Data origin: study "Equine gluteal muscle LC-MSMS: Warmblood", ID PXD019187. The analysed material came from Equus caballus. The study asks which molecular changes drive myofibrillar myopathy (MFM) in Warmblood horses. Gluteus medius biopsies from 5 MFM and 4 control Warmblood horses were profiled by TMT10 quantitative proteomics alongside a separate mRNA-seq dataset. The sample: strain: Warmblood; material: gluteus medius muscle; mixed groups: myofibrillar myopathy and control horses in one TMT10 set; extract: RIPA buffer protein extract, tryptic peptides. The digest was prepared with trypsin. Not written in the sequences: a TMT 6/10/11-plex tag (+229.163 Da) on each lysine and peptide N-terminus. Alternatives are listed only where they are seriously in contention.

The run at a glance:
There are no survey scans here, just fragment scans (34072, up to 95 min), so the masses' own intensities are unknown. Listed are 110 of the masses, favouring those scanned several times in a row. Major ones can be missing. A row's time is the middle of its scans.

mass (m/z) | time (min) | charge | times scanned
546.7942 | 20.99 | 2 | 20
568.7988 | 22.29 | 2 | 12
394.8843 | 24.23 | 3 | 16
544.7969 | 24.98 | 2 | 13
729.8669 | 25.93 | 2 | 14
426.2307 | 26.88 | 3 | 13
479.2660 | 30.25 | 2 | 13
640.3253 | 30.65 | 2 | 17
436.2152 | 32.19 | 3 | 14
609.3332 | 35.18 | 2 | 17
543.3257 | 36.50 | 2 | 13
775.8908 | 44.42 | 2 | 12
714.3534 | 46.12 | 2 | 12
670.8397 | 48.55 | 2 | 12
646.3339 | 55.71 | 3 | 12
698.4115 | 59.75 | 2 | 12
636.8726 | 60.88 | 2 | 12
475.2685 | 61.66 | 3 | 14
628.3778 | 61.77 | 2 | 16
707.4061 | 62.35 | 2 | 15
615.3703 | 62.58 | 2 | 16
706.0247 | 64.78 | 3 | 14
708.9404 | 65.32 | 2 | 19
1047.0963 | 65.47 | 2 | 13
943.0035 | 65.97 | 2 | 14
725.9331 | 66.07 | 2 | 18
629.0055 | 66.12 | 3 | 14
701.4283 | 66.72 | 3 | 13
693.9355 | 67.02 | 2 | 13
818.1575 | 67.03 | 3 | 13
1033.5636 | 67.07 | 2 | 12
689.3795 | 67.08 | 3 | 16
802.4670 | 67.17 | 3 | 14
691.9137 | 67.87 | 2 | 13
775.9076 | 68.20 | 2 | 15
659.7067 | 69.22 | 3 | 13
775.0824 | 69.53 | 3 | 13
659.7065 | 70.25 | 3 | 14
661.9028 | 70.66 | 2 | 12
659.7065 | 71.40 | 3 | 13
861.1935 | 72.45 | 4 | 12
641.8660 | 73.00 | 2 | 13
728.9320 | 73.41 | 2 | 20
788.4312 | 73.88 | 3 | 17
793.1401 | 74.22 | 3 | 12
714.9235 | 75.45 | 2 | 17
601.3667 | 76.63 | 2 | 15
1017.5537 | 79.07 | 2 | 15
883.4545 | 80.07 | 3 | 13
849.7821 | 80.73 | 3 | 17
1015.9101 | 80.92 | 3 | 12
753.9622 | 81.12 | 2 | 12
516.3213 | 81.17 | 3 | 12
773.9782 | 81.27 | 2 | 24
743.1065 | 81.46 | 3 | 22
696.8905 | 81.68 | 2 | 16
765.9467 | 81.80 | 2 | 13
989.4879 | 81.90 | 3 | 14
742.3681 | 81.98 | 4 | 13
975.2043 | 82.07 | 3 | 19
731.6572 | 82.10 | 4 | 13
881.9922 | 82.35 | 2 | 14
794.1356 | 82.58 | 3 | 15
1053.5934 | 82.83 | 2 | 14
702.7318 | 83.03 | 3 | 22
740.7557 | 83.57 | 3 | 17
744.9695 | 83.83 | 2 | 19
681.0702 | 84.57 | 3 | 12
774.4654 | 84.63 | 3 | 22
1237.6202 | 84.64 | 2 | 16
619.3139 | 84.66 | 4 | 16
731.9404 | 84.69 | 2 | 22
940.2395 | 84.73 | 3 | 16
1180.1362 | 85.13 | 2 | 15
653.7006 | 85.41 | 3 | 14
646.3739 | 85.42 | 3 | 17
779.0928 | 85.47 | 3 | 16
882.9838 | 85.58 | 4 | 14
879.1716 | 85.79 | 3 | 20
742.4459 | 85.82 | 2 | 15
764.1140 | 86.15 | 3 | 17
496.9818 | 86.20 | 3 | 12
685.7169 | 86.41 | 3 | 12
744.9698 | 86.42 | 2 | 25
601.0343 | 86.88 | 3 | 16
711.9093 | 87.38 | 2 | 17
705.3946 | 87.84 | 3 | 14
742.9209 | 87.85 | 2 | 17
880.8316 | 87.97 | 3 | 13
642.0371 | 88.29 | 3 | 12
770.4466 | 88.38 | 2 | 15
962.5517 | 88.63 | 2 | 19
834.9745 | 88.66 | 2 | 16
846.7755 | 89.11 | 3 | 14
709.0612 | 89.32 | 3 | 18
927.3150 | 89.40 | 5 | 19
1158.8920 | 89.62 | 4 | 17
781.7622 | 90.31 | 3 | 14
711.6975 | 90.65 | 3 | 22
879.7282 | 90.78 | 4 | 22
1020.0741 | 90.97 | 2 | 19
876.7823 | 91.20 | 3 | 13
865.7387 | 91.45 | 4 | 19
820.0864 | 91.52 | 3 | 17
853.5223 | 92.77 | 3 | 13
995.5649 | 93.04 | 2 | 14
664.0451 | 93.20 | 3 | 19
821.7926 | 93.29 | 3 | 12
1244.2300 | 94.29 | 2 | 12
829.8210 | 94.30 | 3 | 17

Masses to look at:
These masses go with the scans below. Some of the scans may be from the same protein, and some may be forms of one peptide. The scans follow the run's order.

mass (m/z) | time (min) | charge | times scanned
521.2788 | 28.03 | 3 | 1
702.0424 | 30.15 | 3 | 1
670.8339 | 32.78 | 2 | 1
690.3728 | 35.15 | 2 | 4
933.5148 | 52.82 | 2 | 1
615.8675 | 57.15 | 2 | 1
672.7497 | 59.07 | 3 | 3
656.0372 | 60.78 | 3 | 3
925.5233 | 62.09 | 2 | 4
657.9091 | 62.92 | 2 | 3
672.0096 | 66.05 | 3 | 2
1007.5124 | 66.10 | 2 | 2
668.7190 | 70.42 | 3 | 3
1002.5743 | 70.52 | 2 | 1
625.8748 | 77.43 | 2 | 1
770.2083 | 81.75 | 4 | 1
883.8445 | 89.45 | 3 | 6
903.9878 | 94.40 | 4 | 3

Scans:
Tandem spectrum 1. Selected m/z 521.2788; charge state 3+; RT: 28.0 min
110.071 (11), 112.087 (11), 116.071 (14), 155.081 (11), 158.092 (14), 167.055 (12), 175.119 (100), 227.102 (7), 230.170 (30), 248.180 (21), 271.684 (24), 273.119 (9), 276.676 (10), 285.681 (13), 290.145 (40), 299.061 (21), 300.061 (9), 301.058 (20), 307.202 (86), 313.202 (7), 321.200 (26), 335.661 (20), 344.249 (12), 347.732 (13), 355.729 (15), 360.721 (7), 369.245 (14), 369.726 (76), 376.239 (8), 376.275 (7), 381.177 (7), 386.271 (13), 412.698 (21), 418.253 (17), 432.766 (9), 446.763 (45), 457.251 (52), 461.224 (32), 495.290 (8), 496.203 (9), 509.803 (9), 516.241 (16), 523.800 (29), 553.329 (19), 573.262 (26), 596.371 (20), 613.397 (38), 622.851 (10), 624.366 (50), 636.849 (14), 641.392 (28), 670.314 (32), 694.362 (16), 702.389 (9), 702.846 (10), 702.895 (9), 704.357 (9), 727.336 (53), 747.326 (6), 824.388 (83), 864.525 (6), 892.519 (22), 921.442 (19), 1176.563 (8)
Interpretation: RPSAPPGPGPEDR
How sure: very strong, 99%
From: Perilipin (PLIN1, F6ZV00)
Assigned peaks:
175.12 → y(1)
824.39 → y(8)
369.73 → b(5)²⁺
727.34 → y(7)
624.37 → b(4)-NH3
446.76 → b(7)²⁺
290.15 → y(2)
613.40 → a(4)
670.31 → y(6)
461.22 → y(9)²⁺
230.17 → tag ion
523.80 → b(9)²⁺
641.39 → b(4)
573.26 → y(5)
321.20 → b(4)²⁺
892.52 → b(7)
412.70 → y(8)²⁺
335.66 → y(6)²⁺
553.33 → b(3)-NH3
921.44 → y(9)
418.25 → b(6)²⁺
694.36 → b(12)²⁺
516.24 → y(4)
158.09 → y(1)-NH3
636.85 → b(11)²⁺
285.68 → b(3)²⁺
386.27 → b(1)
112.09 → immonium R-NH3
155.08 → internal PG
276.68 → b(3)-H2O²⁺
496.20 → internal PGPED
273.12 → y(2)-NH3
495.29 → b(8)²⁺
1176.56 → y(12)
360.72 → b(5)-H2O²⁺
381.18 → internal PGPE
227.10 → internal PE
864.53 → a(7)

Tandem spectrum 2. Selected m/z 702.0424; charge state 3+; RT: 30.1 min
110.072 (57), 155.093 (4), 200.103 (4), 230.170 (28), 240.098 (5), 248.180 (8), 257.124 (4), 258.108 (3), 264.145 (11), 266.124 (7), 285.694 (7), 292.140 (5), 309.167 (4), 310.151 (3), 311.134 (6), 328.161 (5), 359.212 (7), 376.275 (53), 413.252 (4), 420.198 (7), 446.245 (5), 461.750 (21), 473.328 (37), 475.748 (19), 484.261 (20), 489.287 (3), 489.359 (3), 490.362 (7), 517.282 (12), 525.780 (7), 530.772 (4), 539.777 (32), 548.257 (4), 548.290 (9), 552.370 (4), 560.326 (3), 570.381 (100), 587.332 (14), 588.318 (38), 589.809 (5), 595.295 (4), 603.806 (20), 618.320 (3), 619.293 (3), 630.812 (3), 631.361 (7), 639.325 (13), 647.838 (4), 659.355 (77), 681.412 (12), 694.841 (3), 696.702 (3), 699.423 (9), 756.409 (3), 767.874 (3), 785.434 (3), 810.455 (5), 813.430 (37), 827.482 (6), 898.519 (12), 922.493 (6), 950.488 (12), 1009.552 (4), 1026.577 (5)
Interpretation: ESAAAPGHQQAQEPPK
How sure: very strong, 99%
From: Perilipin (PLIN1, F6ZV00)
Assigned peaks:
570.38 → y(3)
659.36 → b(5)
110.07 → immonium H
376.28 → y(1)
588.32 → b(4)
813.43 → b(7)
473.33 → y(2)
539.78 → b(9)²⁺
230.17 → tag ion
603.81 → b(10)²⁺
475.75 → b(8)²⁺
639.33 → b(11)²⁺
950.49 → b(8)
681.41 → y(4)-H2O
517.28 → b(3)
898.52 → y(6)
699.42 → y(4)
359.21 → b(1)
285.69 → y(3)²⁺
420.20 → internal PGHQ
631.36 → a(5)
266.12 → internal HQ
827.48 → y(5)
922.49 → a(8)
292.14 → internal PGH
810.46 → y(5)-NH3
446.25 → b(2)
328.16 → internal QQA
1026.58 → y(7)
240.10 → internal QE-H2O
552.37 → y(3)-H2O
548.26 → internal PGHQQ
530.77 → b(9)-H2O²⁺
595.30 → b(10)-NH3²⁺
200.10 → internal QA
1009.55 → y(7)-NH3
257.12 → internal QQ
560.33 → a(4)
694.84 → b(12)-NH3²⁺
489.29 → a(3)
756.41 → b(6)
630.81 → b(11)-NH3²⁺
619.29 → internal PGHQQA
785.43 → a(7)
767.87 → b(13)²⁺
258.11 → internal QE

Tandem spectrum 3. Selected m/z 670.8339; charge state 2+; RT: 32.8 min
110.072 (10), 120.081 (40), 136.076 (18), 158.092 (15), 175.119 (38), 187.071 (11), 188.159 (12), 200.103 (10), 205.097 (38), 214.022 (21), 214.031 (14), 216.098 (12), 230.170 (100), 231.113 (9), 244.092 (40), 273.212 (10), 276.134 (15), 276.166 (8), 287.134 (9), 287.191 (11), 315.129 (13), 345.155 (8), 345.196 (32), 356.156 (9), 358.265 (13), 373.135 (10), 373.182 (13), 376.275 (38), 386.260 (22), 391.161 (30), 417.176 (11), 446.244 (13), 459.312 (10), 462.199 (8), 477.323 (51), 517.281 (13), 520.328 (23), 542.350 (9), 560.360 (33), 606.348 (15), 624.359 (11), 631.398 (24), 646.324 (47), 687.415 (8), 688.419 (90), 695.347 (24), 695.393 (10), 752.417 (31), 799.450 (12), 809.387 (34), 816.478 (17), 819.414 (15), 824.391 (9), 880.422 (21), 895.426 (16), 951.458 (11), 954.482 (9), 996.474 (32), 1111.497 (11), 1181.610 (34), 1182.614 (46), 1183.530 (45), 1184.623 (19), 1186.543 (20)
Interpretation: DTAEYAANTR
How sure: very strong, 99%
From: Perilipin (PLIN1, F6ZV00)
Assigned peaks:
230.17 → tag ion
646.32 → b(4)
175.12 → y(1)
809.39 → b(5)
996.47 → y(9)
345.20 → b(1)
695.35 → y(6)
880.42 → b(6)
136.08 → immonium Y
895.43 → y(8)
158.09 → y(1)-NH3
373.18 → y(3)-NH3
517.28 → b(3)
446.24 → b(2)
951.46 → b(7)
824.39 → y(7)
287.13 → internal ANT
276.17 → y(2)

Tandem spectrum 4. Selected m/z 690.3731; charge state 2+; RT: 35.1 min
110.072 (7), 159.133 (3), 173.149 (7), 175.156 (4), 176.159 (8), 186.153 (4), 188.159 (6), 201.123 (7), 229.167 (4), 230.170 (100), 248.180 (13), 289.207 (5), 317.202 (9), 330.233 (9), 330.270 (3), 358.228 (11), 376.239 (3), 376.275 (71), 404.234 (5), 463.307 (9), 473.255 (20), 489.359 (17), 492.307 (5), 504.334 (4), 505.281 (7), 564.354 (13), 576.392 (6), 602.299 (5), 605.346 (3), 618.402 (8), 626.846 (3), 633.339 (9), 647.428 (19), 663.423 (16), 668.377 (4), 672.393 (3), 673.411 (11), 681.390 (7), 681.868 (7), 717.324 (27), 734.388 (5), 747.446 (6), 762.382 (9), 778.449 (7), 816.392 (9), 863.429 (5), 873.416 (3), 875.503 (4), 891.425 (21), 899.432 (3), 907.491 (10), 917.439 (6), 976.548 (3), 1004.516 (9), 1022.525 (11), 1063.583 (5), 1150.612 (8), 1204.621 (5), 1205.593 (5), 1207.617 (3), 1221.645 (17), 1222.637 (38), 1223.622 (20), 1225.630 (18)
Interpretation: QDEDVTSK
How sure: very strong, 99%
From: Calcium-transporting ATPase (ATP2A2, Q257U4)
Assigned peaks:
230.17 → tag ion
376.28 → y(1)
717.32 → b(4)
473.26 → b(2)
663.42 → y(4)
564.35 → y(3)
358.23 → b(1)
1022.53 → y(7)
907.49 → y(6)
463.31 → y(2)
1004.52 → y(7)-H2O
330.23 → a(1)
816.39 → b(5)
778.45 → y(5)
917.44 → b(6)
602.30 → b(3)
899.43 → b(6)-H2O
Likely interfering peptide: SSTQEEIK (2+), giving b(2) 404.23, y(2) 489.36, b(3) 505.28, y(3) 618.40, b(4) 633.34, y(4) 747.45, b(5) 762.38, y(5) 875.50, b(6) 891.43, y(6) 976.55, y(7) 1063.58

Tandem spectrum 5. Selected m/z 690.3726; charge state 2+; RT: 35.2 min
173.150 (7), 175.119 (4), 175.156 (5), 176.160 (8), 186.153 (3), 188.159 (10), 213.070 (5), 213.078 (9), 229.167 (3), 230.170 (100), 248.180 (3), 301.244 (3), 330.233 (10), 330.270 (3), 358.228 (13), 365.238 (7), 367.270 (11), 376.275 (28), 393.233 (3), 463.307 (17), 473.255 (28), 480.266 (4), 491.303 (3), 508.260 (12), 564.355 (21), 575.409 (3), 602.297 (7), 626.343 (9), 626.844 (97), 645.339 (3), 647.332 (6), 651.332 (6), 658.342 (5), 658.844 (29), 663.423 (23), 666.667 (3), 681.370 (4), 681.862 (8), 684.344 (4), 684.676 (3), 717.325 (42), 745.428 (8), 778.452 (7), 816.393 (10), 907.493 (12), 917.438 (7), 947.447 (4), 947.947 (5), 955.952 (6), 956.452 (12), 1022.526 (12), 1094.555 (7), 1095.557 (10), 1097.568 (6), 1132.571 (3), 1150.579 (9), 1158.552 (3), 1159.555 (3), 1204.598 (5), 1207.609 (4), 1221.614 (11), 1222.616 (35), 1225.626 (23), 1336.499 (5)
Same precursor as scan 4 and at about the same time. The peaks in common include scan 4's b(6), y(1), y(2), y(3), y(4), y(5), y(6) and y(7).
Interpretation: QDEDVTSK
How sure: very strong, 99%
From: Calcium-transporting ATPase (ATP2A2, Q257U4)
Assigned peaks:
230.17 → tag ion
717.33 → b(4)
473.26 → b(2)
376.28 → y(1)
663.42 → y(4)
564.36 → y(3)
463.31 → y(2)
358.23 → b(1)
907.49 → y(6)
1022.53 → y(7)
816.39 → b(5)
330.23 → a(1)
681.86 → p-NH3²⁺
778.45 → y(5)
917.44 → b(6)
602.30 → b(3)
681.37 → p-H2O²⁺

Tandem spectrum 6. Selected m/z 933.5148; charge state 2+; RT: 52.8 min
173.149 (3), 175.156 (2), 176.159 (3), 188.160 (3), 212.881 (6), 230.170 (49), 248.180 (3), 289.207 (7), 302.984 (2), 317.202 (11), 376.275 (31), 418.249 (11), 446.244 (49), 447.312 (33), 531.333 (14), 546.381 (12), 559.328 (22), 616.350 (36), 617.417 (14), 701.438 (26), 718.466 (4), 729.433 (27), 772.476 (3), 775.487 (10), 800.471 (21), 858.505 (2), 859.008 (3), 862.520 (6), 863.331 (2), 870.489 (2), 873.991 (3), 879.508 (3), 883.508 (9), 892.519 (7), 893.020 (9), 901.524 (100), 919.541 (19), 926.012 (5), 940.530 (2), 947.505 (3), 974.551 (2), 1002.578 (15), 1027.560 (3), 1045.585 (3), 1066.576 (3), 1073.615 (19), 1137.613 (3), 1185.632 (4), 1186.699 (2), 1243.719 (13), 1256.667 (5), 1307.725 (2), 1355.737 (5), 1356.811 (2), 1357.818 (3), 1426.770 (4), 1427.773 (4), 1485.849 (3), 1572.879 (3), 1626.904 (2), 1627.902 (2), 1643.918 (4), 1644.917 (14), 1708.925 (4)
Interpretation: SEIGIAM(+15.99)GSGTAVAK
How sure: very strong, 99%
From: Calcium-transporting ATPase (ATP2A2, Q257U4)
Assigned peaks:
901.52 → y(8)-H2O
230.17 → tag ion
446.24 → b(2)
616.35 → b(4)
447.31 → y(2)
376.28 → y(1)
729.43 → b(5)
701.44 → y(5)-NH3
559.33 → b(3)
800.47 → b(6)
919.54 → y(8)
1073.62 → y(10)-CH4SO
1002.58 → y(9)-CH4SO
617.42 → y(4)
531.33 → a(3)
1243.72 → y(12)-CH4SO
546.38 → y(3)
418.25 → a(2)
317.20 → b(1)
775.49 → y(6)
883.51 → b(7)-CH4SO
289.21 → a(1)
862.52 → y(7)
1355.74 → b(13)-CH4SO
1256.67 → b(12)-CH4SO
1185.63 → b(11)-CH4SO
1427.77 → b(14)-CH4SO M+1
1426.77 → b(14)-CH4SO
718.47 → y(5)
947.51 → b(7)
1137.61 → y(10)
1485.85 → y(14)-CH4SO
1066.58 → y(9)
772.48 → a(6)
1027.56 → b(9)-CH4SO
1357.82 → y(13)-CH4SO M+1
940.53 → b(8)-CH4SO
1356.81 → y(13)-CH4SO
1307.73 → y(12)
1186.70 → y(11)-CH4SO

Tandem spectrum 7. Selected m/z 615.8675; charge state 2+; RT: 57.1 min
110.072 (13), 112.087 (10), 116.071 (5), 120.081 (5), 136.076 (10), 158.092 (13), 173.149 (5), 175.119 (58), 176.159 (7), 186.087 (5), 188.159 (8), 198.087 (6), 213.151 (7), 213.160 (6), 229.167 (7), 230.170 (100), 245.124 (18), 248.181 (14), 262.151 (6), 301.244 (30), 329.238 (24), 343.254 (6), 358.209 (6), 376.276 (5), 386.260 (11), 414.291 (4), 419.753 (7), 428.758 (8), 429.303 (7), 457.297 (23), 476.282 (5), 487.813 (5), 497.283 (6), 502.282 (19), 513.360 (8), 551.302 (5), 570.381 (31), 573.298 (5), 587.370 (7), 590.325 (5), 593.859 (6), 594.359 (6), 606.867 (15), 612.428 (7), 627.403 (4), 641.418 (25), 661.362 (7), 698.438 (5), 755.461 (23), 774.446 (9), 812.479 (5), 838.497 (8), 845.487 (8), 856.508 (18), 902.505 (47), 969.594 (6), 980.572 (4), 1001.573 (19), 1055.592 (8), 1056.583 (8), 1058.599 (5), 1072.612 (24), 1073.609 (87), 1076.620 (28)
Interpretation: VGALANTLSR
How sure: very strong, 99%
From: Perilipin (PLIN1, F6ZV00)
Assigned peaks:
230.17 → tag ion
175.12 → y(1)
902.51 → y(9)
570.38 → b(4)
301.24 → a(1)
641.42 → b(5)
329.24 → b(1)
457.30 → b(3)
755.46 → b(6)
856.51 → b(7)
245.12 → y(2)-NH3
606.87 → p-H2O²⁺
158.09 → y(1)-NH3
386.26 → b(2)
112.09 → immonium R-NH3
774.45 → y(7)
838.50 → b(7)-H2O
845.49 → y(8)
661.36 → y(6)
429.30 → a(3)
262.15 → y(2)
358.21 → y(3)-NH3
969.59 → b(8)
186.09 → internal AN
476.28 → y(4)
573.30 → y(5)-NH3
590.33 → y(5)

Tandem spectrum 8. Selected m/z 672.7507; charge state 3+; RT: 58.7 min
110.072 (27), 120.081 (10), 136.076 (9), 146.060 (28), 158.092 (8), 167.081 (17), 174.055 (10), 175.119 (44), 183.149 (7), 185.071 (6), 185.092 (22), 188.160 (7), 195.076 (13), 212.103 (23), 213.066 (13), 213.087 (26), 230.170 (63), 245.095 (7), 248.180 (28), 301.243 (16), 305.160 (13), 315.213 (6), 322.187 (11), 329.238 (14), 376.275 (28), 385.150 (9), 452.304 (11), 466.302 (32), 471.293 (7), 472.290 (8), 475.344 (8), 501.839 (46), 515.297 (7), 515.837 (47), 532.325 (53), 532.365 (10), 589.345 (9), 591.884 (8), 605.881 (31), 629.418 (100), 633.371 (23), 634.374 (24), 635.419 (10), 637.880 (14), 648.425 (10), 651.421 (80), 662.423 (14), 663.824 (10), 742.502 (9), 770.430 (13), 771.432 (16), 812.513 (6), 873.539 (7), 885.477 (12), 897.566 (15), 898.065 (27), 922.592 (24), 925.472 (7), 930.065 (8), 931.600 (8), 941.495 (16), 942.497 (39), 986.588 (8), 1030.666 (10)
Interpretation: VGSTKVPM(+15.99)IPGVK
How sure: very strong, 99%
From: Calcium-transporting ATPase (ATP2A2, Q257U4)
Assigned peaks:
629.42 → y(4)
651.42 → p-CH4SO³⁺
230.17 → tag ion
515.84 → b(6)²⁺
466.30 → b(5)²⁺
376.28 → y(1)
922.59 → y(7)-CH4SO
301.24 → a(1)
637.88 → b(8)²⁺
329.24 → b(1)
1030.67 → b(6)
532.37 → y(3)
742.50 → y(5)
931.60 → b(5)
475.34 → y(2)
986.59 → y(7)
315.21 → y(4)²⁺

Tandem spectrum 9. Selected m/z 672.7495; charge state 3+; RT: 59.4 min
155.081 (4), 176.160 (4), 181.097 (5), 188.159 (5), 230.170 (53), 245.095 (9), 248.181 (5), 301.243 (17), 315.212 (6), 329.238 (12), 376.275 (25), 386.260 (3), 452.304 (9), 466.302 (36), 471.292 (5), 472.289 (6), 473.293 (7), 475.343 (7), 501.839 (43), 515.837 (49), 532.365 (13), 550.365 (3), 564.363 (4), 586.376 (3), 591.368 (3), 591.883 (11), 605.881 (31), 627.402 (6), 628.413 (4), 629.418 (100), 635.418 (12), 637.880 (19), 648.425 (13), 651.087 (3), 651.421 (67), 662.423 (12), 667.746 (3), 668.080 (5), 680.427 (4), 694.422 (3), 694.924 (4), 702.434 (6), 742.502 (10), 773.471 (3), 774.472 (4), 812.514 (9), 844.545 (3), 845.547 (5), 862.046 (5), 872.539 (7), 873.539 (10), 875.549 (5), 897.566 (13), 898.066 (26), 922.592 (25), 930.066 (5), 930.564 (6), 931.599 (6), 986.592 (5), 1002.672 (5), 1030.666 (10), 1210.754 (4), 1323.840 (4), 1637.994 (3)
The same precursor as scan 8. Shared peaks include that scan's b(8)²⁺, y(1), y(2), y(3), y(4), y(4)²⁺, y(5) and y(7).
Interpretation: VGSTKVPM(+15.99)IPGVK
How sure: very strong, 99%
From: Calcium-transporting ATPase (ATP2A2, Q257U4)
Assigned peaks:
629.42 → y(4)
651.42 → p-CH4SO³⁺
230.17 → tag ion
515.84 → b(6)²⁺
466.30 → b(5)²⁺
922.59 → y(7)-CH4SO
376.28 → y(1)
637.88 → b(8)²⁺
301.24 → a(1)
532.37 → y(3)
329.24 → b(1)
1030.67 → b(6)
742.50 → y(5)
245.10 → internal PM(+15.99)
473.29 → b(3)
475.34 → y(2)
931.60 → b(5)
315.21 → y(4)²⁺
1002.67 → a(6)
986.59 → y(7)
564.36 → b(7)²⁺
1210.75 → b(8)-CH4SO
1323.84 → b(9)-CH4SO
694.92 → b(9)²⁺ M+1
155.08 → internal PG
694.42 → b(9)²⁺
386.26 → b(2)

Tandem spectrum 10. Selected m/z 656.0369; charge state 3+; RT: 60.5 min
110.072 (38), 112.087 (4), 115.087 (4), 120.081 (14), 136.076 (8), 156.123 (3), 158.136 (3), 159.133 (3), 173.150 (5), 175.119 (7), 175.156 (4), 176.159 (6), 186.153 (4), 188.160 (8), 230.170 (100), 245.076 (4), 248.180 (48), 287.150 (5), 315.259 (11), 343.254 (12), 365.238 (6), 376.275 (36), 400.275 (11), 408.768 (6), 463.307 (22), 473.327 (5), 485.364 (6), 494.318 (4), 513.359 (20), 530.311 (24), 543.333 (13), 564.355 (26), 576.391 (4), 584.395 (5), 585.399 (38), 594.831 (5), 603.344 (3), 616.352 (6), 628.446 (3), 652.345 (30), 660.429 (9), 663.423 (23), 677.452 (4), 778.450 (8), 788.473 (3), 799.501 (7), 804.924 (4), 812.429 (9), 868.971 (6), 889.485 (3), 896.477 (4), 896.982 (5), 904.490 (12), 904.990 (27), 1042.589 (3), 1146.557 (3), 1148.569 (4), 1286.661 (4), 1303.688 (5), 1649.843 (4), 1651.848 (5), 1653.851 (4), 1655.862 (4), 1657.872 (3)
Compared with scan 4, this peptide measures about 586.36 Da heavier. The peaks in common include scan 4's y(1), y(2), y(3), y(4) and y(5). Moved by the same mass: scan 4's b(4) to 1303.69 (b(9) here).
Interpretation: IGIFRQDEDVTSK
How sure: very strong, 99%
From: Calcium-transporting ATPase (ATP2A2, Q257U4)
Assigned peaks:
230.17 → tag ion
376.28 → y(1)
652.35 → b(9)²⁺
564.36 → y(3)
530.31 → b(7)²⁺
663.42 → y(4)
463.31 → y(2)
513.36 → b(3)
120.08 → immonium F
343.25 → b(1)
315.26 → a(1)
400.28 → b(2)
812.43 → y(12)²⁺
660.43 → b(4)
778.45 → y(5)
799.50 → b(5)-NH3
408.77 → b(5)²⁺
485.36 → a(3)
594.83 → b(8)²⁺
1303.69 → b(9)
1286.66 → b(9)-NH3
245.08 → internal DE
112.09 → immonium R-NH3
889.49 → y(6)-H2O
1042.59 → b(7)-NH3

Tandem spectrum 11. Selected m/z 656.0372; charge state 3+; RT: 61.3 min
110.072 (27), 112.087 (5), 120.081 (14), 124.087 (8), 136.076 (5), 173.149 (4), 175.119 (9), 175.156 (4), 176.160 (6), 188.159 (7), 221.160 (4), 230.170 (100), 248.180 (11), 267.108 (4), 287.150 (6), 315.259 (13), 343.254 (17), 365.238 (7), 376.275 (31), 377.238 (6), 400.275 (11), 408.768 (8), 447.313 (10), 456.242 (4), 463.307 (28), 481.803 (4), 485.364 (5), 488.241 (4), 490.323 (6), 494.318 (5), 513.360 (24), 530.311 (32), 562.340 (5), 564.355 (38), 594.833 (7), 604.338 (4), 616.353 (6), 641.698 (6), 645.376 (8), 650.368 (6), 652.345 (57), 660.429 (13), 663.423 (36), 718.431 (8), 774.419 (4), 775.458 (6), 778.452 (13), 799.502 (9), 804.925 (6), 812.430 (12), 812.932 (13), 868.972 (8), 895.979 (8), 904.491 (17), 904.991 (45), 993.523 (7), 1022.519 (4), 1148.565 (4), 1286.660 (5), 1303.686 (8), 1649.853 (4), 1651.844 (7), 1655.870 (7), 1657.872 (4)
Same precursor as scan 10. Shared peaks include scan 10's b(9), b(9)²⁺, y(1), y(2), y(3), y(4), y(5) and y(12)²⁺.
Interpretation: IGIFRQDEDVTSK
How sure: very strong, 99%
From: Calcium-transporting ATPase (ATP2A2, Q257U4)
Assigned peaks:
230.17 → tag ion
652.35 → b(9)²⁺
564.36 → y(3)
663.42 → y(4)
530.31 → b(7)²⁺
376.28 → y(1)
463.31 → y(2)
513.36 → b(3)
343.25 → b(1)
120.08 → immonium F
315.26 → a(1)
812.93 → y(12)²⁺ M+1
660.43 → b(4)
778.45 → y(5)
812.43 → y(12)²⁺
400.28 → b(2)
799.50 → b(5)-NH3
1303.69 → b(9)
408.77 → b(5)²⁺
594.83 → b(8)²⁺
650.37 → p-NH3³⁺
485.36 → a(3)
112.09 → immonium R-NH3
1286.66 → b(9)-NH3
1022.52 → y(7)

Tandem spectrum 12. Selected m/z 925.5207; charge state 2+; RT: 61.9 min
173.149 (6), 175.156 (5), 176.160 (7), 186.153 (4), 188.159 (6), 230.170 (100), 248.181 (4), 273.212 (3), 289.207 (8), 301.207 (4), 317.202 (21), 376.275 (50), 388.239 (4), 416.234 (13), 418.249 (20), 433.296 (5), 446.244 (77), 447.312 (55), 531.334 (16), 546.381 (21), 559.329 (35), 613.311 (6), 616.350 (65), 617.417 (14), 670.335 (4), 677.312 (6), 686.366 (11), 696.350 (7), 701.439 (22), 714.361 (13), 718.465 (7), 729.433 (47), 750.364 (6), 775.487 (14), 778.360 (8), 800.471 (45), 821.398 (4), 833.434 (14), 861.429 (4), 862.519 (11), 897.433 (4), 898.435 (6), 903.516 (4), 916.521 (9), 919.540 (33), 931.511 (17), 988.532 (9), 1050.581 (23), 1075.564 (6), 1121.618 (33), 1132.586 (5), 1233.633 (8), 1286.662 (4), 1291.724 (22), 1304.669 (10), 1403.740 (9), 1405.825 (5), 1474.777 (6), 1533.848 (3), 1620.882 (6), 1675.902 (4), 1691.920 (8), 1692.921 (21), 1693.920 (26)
Relative to scan 6, the neutral mass is about 15.99 Da lighter. Shared peaks include scan 6's y(1), y(2), y(3), y(4), y(5), y(6), y(7) and y(8). Shifted by that mass: that scan's b(7) to 931.51, y(9) to 1050.58, y(10) to 1121.62, y(12) to 1291.72.
Interpretation: SEIGIAMGSGTAVAK
How sure: very strong, 99%
From: Calcium-transporting ATPase (ATP2A2, Q257U4)
Assigned peaks:
230.17 → tag ion
446.24 → b(2)
616.35 → b(4)
447.31 → y(2)
376.28 → y(1)
729.43 → b(5)
800.47 → b(6)
559.33 → b(3)
919.54 → y(8)
1121.62 → y(10)
1050.58 → y(9)
701.44 → y(5)-NH3
1291.72 → y(12)
546.38 → y(3)
317.20 → b(1)
418.25 → a(2)
931.51 → b(7)
531.33 → a(3)
775.49 → y(6)
617.42 → y(4)
862.52 → y(7)
1304.67 → b(12)
1403.74 → b(13)
916.52 → p-H2O²⁺
988.53 → b(8)
1233.63 → b(11)
289.21 → a(1)
718.47 → y(5)
1075.56 → b(9)
1474.78 → b(14)
1132.59 → b(10)
903.52 → a(7)
1286.66 → b(12)-H2O
1533.85 → y(14)

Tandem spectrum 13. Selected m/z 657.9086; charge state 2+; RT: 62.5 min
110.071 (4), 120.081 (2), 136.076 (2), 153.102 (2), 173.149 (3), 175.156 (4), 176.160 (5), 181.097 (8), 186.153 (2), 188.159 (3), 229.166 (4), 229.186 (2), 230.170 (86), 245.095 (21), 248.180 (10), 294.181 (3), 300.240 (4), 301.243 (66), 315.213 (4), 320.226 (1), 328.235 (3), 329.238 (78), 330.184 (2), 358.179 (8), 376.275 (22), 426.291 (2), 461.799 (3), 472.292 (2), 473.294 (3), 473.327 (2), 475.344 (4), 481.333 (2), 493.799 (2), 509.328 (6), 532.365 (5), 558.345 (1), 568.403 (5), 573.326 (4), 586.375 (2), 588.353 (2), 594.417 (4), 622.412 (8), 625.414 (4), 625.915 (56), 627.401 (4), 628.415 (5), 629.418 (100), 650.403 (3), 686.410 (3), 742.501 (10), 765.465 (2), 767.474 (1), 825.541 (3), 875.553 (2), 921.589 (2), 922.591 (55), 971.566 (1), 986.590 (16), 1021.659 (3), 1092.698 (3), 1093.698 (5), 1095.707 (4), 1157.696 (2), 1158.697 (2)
Against scan 9, this peptide measures about 701.42 Da lighter. The peaks in common include that scan's b(1), y(1), y(2), y(3), y(4), y(4)²⁺, y(5) and y(7).
Interpretation: VPM(+15.99)IPGVK
How sure: very strong, 99%
From: Calcium-transporting ATPase (ATP2A2, Q257U4)
Assigned peaks:
629.42 → y(4)
230.17 → tag ion
329.24 → b(1)
301.24 → a(1)
625.92 → p-CH4SO²⁺
922.59 → y(7)-CH4SO
376.28 → y(1)
245.10 → internal PM(+15.99)
986.59 → y(7)
742.50 → y(5)
358.18 → internal PM(+15.99)I
622.41 → b(4)-CH4SO
509.33 → b(3)-CH4SO
532.37 → y(3)
315.21 → y(4)²⁺
573.33 → b(3)
475.34 → y(2)
686.41 → b(4)
461.80 → y(7)-CH4SO²⁺
825.54 → y(6)-CH4SO
493.80 → y(7)²⁺
426.29 → b(2)
875.55 → b(7)-CH4SO

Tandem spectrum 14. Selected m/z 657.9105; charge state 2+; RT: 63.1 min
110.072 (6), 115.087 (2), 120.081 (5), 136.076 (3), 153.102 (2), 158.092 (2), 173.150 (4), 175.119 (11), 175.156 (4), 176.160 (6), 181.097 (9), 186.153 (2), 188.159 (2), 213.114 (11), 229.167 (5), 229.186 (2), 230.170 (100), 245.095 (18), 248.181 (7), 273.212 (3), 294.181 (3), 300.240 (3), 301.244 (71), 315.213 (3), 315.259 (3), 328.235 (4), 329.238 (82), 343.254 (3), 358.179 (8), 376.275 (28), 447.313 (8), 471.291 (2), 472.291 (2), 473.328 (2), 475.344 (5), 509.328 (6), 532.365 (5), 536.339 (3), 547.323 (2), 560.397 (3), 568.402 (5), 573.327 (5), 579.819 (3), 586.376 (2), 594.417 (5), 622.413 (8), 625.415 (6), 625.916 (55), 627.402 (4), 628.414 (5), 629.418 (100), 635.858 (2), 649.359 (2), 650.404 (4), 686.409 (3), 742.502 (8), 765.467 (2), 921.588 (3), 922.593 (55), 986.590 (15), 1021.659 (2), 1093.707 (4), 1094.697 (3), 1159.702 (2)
Same precursor as scan 13. Recurring here: that scan's b(4), y(1), y(2), y(3), y(4), y(4)²⁺, y(5) and y(7).
Interpretation: VPM(+15.99)IPGVK
How sure: very strong, 99%
From: Calcium-transporting ATPase (ATP2A2, Q257U4)
Assigned peaks:
230.17 → tag ion
629.42 → y(4)
329.24 → b(1)
301.24 → a(1)
625.92 → p-CH4SO²⁺
922.59 → y(7)-CH4SO
376.28 → y(1)
245.10 → internal PM(+15.99)
986.59 → y(7)
742.50 → y(5)
358.18 → internal PM(+15.99)I
622.41 → b(4)-CH4SO
509.33 → b(3)-CH4SO
475.34 → y(2)
532.37 → y(3)
573.33 → b(3)
315.21 → y(4)²⁺
686.41 → b(4)

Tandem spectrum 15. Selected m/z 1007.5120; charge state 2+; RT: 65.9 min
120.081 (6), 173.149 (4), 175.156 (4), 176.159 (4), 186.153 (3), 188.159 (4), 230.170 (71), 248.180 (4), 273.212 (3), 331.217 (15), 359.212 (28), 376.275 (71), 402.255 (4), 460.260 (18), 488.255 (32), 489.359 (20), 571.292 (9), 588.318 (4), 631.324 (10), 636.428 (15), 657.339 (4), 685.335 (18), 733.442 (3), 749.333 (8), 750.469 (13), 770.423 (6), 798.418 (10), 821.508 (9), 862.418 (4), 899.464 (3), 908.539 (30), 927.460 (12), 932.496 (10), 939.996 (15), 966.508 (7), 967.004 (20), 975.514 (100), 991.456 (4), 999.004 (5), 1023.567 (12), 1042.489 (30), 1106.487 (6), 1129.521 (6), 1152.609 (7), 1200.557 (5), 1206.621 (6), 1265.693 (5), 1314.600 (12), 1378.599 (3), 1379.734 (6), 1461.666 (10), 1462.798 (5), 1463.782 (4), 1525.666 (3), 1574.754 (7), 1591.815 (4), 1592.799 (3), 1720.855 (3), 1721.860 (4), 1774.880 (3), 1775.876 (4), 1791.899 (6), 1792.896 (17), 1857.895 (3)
Interpretation: EEM(+15.99)NLEDSANFIK
How sure: very strong, 99%
From: Calcium-transporting ATPase (ATP2A2, Q257U4)
Assigned peaks:
975.51 → p-CH4SO²⁺
376.28 → y(1)
230.17 → tag ion
488.26 → b(2)
1042.49 → b(7)-CH4SO
908.54 → y(6)
359.21 → b(1)
489.36 → y(2)
460.26 → a(2)
685.34 → b(4)-CH4SO
331.22 → a(1)
636.43 → y(3)
750.47 → y(4)
1023.57 → y(7)
1314.60 → b(10)-CH4SO
927.46 → b(6)-CH4SO
798.42 → b(5)-CH4SO
1461.67 → b(11)-CH4SO
821.51 → y(5)
571.29 → b(3)-CH4SO
749.33 → b(4)
1574.75 → b(12)-CH4SO
1152.61 → y(8)
1129.52 → b(8)-CH4SO
1106.49 → b(7)
1379.73 → y(10)
120.08 → immonium F
1265.69 → y(9)
1200.56 → b(9)-CH4SO
999.00 → p-NH3²⁺
862.42 → b(5)
1591.82 → y(12)-CH4SO
991.46 → b(6)
733.44 → y(4)-NH3
1378.60 → b(10)
1525.67 → b(11)

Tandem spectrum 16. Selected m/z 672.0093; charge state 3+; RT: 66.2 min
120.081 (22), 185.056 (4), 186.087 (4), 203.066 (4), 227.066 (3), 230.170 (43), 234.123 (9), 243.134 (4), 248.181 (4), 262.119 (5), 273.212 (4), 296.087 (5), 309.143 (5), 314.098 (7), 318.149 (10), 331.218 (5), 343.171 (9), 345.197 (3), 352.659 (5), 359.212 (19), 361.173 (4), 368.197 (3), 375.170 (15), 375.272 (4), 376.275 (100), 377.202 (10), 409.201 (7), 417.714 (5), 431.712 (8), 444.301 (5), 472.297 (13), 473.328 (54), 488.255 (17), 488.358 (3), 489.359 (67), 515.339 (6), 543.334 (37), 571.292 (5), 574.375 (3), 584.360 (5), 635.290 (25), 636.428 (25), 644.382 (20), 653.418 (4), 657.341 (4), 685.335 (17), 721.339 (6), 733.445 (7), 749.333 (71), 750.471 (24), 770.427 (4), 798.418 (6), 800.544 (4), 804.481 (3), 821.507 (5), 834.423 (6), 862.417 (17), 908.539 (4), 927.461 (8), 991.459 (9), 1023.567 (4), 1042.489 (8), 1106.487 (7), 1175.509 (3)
Same neutral mass as scan 15, at another charge and at about the same time. Shared peaks include that scan's b(7), y(1), y(2), y(3), y(4), y(5), y(6) and y(7).
Interpretation: EEM(+15.99)NLEDSANFIK
How sure: very strong, 99%
From: Calcium-transporting ATPase (ATP2A2, Q257U4)
Assigned peaks:
376.28 → y(1)
749.33 → b(4)
489.36 → y(2)
230.17 → tag ion
636.43 → y(3)
635.29 → b(3)
750.47 → y(4)
120.08 → immonium F
359.21 → b(1)
685.34 → b(4)-CH4SO
862.42 → b(5)
488.26 → b(2)
375.17 → internal M(+15.99)NL
234.12 → internal NF-CO
991.46 → b(6)
1042.49 → b(7)-CH4SO
927.46 → b(6)-CH4SO
733.45 → y(4)-NH3
1106.49 → b(7)
834.42 → a(5)
798.42 → b(5)-CH4SO
721.34 → a(4)
821.51 → y(5)
571.29 → b(3)-CH4SO
331.22 → a(1)
262.12 → internal NF
1023.57 → y(7)
908.54 → y(6)
203.07 → internal DS
243.13 → internal LE
185.06 → internal DS-H2O
186.09 → internal AN
804.48 → y(5)-NH3
1175.51 → b(8)-H2O

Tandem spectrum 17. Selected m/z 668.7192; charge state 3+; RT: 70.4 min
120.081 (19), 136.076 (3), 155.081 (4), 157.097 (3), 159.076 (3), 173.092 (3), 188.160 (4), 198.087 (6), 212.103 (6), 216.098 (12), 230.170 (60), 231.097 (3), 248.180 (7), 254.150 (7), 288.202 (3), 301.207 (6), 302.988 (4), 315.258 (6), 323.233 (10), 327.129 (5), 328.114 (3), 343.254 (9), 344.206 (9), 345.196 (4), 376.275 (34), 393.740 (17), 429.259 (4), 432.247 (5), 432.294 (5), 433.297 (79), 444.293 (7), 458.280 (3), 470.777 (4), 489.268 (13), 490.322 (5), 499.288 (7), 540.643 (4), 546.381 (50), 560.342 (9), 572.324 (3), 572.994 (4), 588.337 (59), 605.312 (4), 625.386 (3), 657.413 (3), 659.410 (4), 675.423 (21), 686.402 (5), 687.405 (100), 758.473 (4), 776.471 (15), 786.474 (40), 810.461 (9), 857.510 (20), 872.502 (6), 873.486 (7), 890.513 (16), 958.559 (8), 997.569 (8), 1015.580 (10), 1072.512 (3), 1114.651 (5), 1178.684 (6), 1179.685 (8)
Interpretation: AMGVVVATGVNTEIGK
How sure: very strong, 99%
From: Calcium-transporting ATPase (ATP2A2, Q257U4)
Assigned peaks:
687.41 → b(5)
433.30 → y(2)
230.17 → tag ion
588.34 → b(4)
546.38 → y(3)
786.47 → b(6)
376.28 → y(1)
675.42 → y(4)
857.51 → b(7)
890.51 → y(6)
776.47 → y(5)
489.27 → b(3)
216.10 → internal NT
1015.58 → b(9)
560.34 → a(4)
997.57 → b(9)-H2O
958.56 → b(8)
873.49 → y(6)-NH3
872.50 → y(6)-H2O
301.21 → b(1)
198.09 → internal NT-H2O
432.25 → b(2)
1114.65 → b(10)
155.08 → internal AT-H2O
758.47 → a(6)
659.41 → a(5)
157.10 → internal GV
159.08 → internal TG
231.10 → internal TE
657.41 → y(4)-H2O
173.09 → internal AT

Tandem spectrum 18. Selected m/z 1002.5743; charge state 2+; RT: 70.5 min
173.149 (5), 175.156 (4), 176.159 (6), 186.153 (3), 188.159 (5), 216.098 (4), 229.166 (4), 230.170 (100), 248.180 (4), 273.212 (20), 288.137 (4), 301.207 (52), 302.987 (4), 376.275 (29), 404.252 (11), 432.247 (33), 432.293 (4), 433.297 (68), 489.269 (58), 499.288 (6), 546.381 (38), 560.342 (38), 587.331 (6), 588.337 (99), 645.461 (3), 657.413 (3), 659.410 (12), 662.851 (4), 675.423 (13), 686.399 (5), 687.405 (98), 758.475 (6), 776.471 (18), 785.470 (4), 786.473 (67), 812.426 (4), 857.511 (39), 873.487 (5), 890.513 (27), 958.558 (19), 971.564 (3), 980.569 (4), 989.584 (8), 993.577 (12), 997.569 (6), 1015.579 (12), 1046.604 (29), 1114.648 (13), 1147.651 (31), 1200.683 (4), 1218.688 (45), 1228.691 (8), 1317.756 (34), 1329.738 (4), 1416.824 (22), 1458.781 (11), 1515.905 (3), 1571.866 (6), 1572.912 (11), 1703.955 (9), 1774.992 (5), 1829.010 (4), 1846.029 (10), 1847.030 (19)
Same neutral mass as scan 17, at another charge and at about the same time. Recurring here: that scan's b(9), b(10), y(1), y(2), y(3), y(4), y(5) and y(6).
Interpretation: AMGVVVATGVNTEIGK
How sure: very strong, 99%
From: Calcium-transporting ATPase (ATP2A2, Q257U4)
Assigned peaks:
230.17 → tag ion
588.34 → b(4)
687.41 → b(5)
433.30 → y(2)
786.47 → b(6)
489.27 → b(3)
301.21 → b(1)
1218.69 → y(10)
857.51 → b(7)
546.38 → y(3)
560.34 → a(4)
1317.76 → y(11)
432.25 → b(2)
1147.65 → y(9)
376.28 → y(1)
1046.60 → y(8)
890.51 → y(6)
1416.82 → y(12)
273.21 → a(1)
958.56 → b(8)
776.47 → y(5)
675.42 → y(4)
1114.65 → b(10)
1015.58 → b(9)
993.58 → p-H2O²⁺
659.41 → a(5)
1458.78 → b(13)
404.25 → a(2)
1572.91 → y(14)
1703.96 → y(15)
989.58 → y(7)
1228.69 → b(11)
1571.87 → b(14)
997.57 → b(9)-H2O
758.48 → a(6)
873.49 → y(6)-NH3
216.10 → internal NT
1329.74 → b(12)
1200.68 → y(10)-H2O
288.14 → internal MGV
1515.91 → y(13)
657.41 → y(4)-H2O
971.56 → y(7)-H2O

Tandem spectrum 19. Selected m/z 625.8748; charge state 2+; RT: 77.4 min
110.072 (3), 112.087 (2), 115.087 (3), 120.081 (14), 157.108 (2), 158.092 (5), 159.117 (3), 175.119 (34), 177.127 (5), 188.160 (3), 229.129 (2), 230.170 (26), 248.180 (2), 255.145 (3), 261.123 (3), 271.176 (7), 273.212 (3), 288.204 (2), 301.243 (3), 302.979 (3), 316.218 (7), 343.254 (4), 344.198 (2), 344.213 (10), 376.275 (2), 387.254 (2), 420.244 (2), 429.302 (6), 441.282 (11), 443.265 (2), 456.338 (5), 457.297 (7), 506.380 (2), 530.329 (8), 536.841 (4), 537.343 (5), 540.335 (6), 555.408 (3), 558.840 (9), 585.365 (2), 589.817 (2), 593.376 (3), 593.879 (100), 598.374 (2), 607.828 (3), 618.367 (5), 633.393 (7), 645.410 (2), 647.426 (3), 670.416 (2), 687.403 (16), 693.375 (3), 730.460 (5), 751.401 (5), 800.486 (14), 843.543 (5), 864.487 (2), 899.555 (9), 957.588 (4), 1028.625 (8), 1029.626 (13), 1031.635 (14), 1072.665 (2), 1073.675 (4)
Interpretation: NLM(+15.99)FLVLR
How sure: very strong, 99%
From: Asparagine--tRNA ligase, cytoplasmic (NARS1, A0A3Q2GV25)
Assigned peaks:
593.88 → p-CH4SO²⁺
175.12 → y(1)
230.17 → tag ion
687.40 → b(4)-CH4SO
800.49 → b(5)-CH4SO
120.08 → immonium F
344.21 → b(1)
899.56 → b(6)-CH4SO
316.22 → a(1)
271.18 → y(2)-NH3
457.30 → b(2)
429.30 → a(2)
540.34 → b(3)-CH4SO
158.09 → y(1)-NH3
730.46 → y(6)-CH4SO
751.40 → b(4)
843.54 → y(7)-CH4SO
647.43 → y(5)
864.49 → b(5)
112.09 → immonium R-NH3
157.11 → y(1)-H2O
288.20 → y(2)

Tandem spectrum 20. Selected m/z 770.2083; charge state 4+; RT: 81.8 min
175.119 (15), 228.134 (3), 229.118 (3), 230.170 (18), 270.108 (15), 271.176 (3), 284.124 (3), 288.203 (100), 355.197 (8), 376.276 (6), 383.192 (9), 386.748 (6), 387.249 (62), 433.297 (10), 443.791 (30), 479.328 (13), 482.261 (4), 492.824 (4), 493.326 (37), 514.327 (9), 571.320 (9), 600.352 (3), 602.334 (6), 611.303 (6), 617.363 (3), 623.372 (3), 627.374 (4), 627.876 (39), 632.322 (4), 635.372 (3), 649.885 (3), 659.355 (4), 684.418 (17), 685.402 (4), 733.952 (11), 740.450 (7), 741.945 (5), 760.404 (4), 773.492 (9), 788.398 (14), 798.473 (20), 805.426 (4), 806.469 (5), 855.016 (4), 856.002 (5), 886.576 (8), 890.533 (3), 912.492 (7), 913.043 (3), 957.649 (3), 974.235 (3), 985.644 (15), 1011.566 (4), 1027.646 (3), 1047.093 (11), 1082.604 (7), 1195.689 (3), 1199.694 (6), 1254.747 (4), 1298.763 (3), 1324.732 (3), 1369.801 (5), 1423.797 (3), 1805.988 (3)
Interpretation: AKDIVPGDIVEIAVGDKVPADIR
How sure: very strong, 99%
From: Calcium-transporting ATPase (ATP2A2, Q257U4)
Assigned peaks:
288.20 → y(2)
387.25 → b(3)²⁺
627.88 → b(8)²⁺
493.33 → b(5)²⁺
443.79 → b(4)²⁺
798.47 → b(11)²⁺
230.17 → tag ion
684.42 → b(9)²⁺
985.64 → b(5)
270.11 → internal PGD
175.12 → y(1)
733.95 → b(10)²⁺
1047.09 → y(18)²⁺
514.33 → y(7)²⁺
571.32 → y(5)
383.19 → internal PGDI
773.49 → b(3)
886.58 → b(4)
1199.69 → y(9)
611.30 → internal PGDIVE
806.47 → y(13)²⁺
856.00 → y(14)²⁺
741.95 → y(12)²⁺
1369.80 → y(11)
685.40 → y(11)²⁺
482.26 → internal PGDIV
1254.75 → b(8)
855.02 → b(12)²⁺
271.18 → y(2)-NH3
1298.76 → y(10)
890.53 → b(13)²⁺
229.12 → internal DI
1027.65 → y(7)
284.12 → internal PAD
649.89 → y(10)²⁺
957.65 → a(5)
228.13 → internal AVG
600.35 → y(9)²⁺

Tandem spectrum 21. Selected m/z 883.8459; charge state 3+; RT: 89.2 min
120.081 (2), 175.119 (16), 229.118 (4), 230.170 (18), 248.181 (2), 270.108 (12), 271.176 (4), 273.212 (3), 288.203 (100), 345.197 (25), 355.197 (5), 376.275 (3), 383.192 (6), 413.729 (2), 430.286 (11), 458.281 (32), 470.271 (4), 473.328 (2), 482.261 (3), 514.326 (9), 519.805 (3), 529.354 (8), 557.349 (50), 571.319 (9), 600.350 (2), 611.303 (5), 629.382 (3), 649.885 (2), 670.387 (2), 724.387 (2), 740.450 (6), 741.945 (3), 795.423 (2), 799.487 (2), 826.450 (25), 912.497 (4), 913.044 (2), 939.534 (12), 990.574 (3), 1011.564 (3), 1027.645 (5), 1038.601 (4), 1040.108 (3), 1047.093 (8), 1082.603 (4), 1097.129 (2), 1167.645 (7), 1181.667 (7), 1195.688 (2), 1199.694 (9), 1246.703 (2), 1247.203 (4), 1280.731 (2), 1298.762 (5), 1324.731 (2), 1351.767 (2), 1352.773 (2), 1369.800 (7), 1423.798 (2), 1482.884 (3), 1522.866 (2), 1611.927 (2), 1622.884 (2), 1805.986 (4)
Against scan 20, this peptide measures about 428.29 Da lighter. Shared peaks include that scan's y(7)²⁺, y(9), y(9)²⁺, y(10), y(10)²⁺, y(11), y(12)²⁺ and y(18)²⁺. Shifted by that mass: that scan's b(3) to 345.20 (b(1) here), b(4) to 458.28 (b(2) here), b(5) to 557.35 (b(3) here), b(8) to 826.45 (b(6) here).
Interpretation: DIVPGDIVEIAVGDKVPADIR
How sure: very strong, 99%
From: Calcium-transporting ATPase (ATP2A2, Q257U4)
Assigned peaks:
288.20 → y(2)
557.35 → b(3)
458.28 → b(2)
826.45 → b(6)
345.20 → b(1)
230.17 → tag ion
175.12 → y(1)
270.11 → internal PGD
939.53 → b(7)
430.29 → a(2)
571.32 → y(5)
514.33 → y(7)²⁺
1199.69 → y(9)
529.35 → a(3)
1047.09 → y(18)²⁺
1167.65 → b(9)
1369.80 → y(11)
1181.67 → b(19)²⁺
383.19 → internal PGDI
611.30 → internal PGDIVE
1027.65 → y(7)
1298.76 → y(10)
1038.60 → b(8)
271.18 → y(2)-NH3
229.12 → internal DI
990.57 → b(15)²⁺
482.26 → internal PGDIV
1040.11 → b(16)²⁺
741.95 → y(12)²⁺
629.38 → internal VGDK
1482.88 → y(12)
1611.93 → y(13)
670.39 → y(6)
1352.77 → y(11)-NH3
1280.73 → b(10)
649.89 → y(10)²⁺
1351.77 → b(11)
600.35 → y(9)²⁺
1622.88 → b(14)

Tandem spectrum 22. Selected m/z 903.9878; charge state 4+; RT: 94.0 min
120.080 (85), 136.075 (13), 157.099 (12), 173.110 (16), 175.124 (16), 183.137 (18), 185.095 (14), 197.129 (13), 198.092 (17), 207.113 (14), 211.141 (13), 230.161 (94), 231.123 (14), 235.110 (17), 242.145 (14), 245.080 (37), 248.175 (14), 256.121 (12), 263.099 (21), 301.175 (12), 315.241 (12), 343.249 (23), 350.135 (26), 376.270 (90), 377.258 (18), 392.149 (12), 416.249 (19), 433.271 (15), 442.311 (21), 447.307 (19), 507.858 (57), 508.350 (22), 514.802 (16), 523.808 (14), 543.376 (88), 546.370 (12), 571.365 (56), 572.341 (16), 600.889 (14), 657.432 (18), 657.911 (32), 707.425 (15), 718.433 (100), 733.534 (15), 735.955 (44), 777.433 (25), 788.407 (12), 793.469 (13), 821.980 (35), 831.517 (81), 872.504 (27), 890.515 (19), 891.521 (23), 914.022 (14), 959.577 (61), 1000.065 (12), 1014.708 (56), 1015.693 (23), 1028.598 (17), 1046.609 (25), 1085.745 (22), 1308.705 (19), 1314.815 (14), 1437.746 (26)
Interpretation: IVEFLQSFDEITAM(+15.99)TGDGVNDAPALKK
How sure: very strong, 99%
From: Calcium-transporting ATPase (ATP2A2, Q257U4)
Assigned peaks:
718.43 → b(4)
543.38 → y(6)²⁺
120.08 → immonium F
831.52 → b(5)
959.58 → b(6)
507.86 → y(5)²⁺
1014.71 → y(5)
571.37 → b(3)
735.96 → y(10)²⁺
821.98 → y(12)²⁺
657.91 → y(8)²⁺
872.50 → y(13)²⁺
350.14 → internal SFD
1437.75 → b(10)
1046.61 → b(7)
1085.75 → y(6)
1308.71 → b(9)
1028.60 → b(7)-H2O
733.53 → y(2)
600.89 → y(7)²⁺
1314.82 → y(8)
793.47 → y(11)²⁺

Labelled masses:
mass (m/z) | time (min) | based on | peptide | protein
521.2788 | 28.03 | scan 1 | RPSAPPGPGPEDR | PLIN1
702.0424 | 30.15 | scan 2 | ESAAAPGHQQAQEPPK | PLIN1
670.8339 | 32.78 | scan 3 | DTAEYAANTR | PLIN1
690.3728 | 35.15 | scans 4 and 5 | QDEDVTSK | ATP2A2
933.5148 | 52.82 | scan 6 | SEIGIAM(+15.99)GSGTAVAK | ATP2A2
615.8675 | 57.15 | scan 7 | VGALANTLSR | PLIN1
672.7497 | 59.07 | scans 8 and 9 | VGSTKVPM(+15.99)IPGVK | ATP2A2
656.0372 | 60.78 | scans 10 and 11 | IGIFRQDEDVTSK | ATP2A2
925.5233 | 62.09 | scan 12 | SEIGIAMGSGTAVAK | ATP2A2
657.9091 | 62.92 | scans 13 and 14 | VPM(+15.99)IPGVK | ATP2A2
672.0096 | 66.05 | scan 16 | EEM(+15.99)NLEDSANFIK | ATP2A2
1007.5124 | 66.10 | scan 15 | EEM(+15.99)NLEDSANFIK | ATP2A2
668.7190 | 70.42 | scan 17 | AMGVVVATGVNTEIGK | ATP2A2
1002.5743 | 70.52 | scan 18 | AMGVVVATGVNTEIGK | ATP2A2
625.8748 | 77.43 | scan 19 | NLM(+15.99)FLVLR | NARS1
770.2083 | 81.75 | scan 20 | AKDIVPGDIVEIAVGDKVPADIR | ATP2A2
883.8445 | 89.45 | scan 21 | DIVPGDIVEIAVGDKVPADIR | ATP2A2
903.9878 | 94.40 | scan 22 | IVEFLQSFDEITAM(+15.99)TGDGVNDAPALKK | ATP2A2

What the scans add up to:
- Scans 1, 2, 3 and 7: 4 peptides of Perilipin (PLIN1, F6ZV00). These scans cover residues 159-168, 198-213, 222-231 and 461-473 of its 522 residues.
- Scans 4, 5, 6, 8, 9, 10, 11, 12, 13, 14, 15, 16, 17, 18, 20, 21 and 22: 10 peptides of Calcium-transporting ATPase (ATP2A2, Q257U4). These scans cover residues 142-164, 219-234, 529-541, 573-585, 638-650 and 686-727 of its 1042 residues.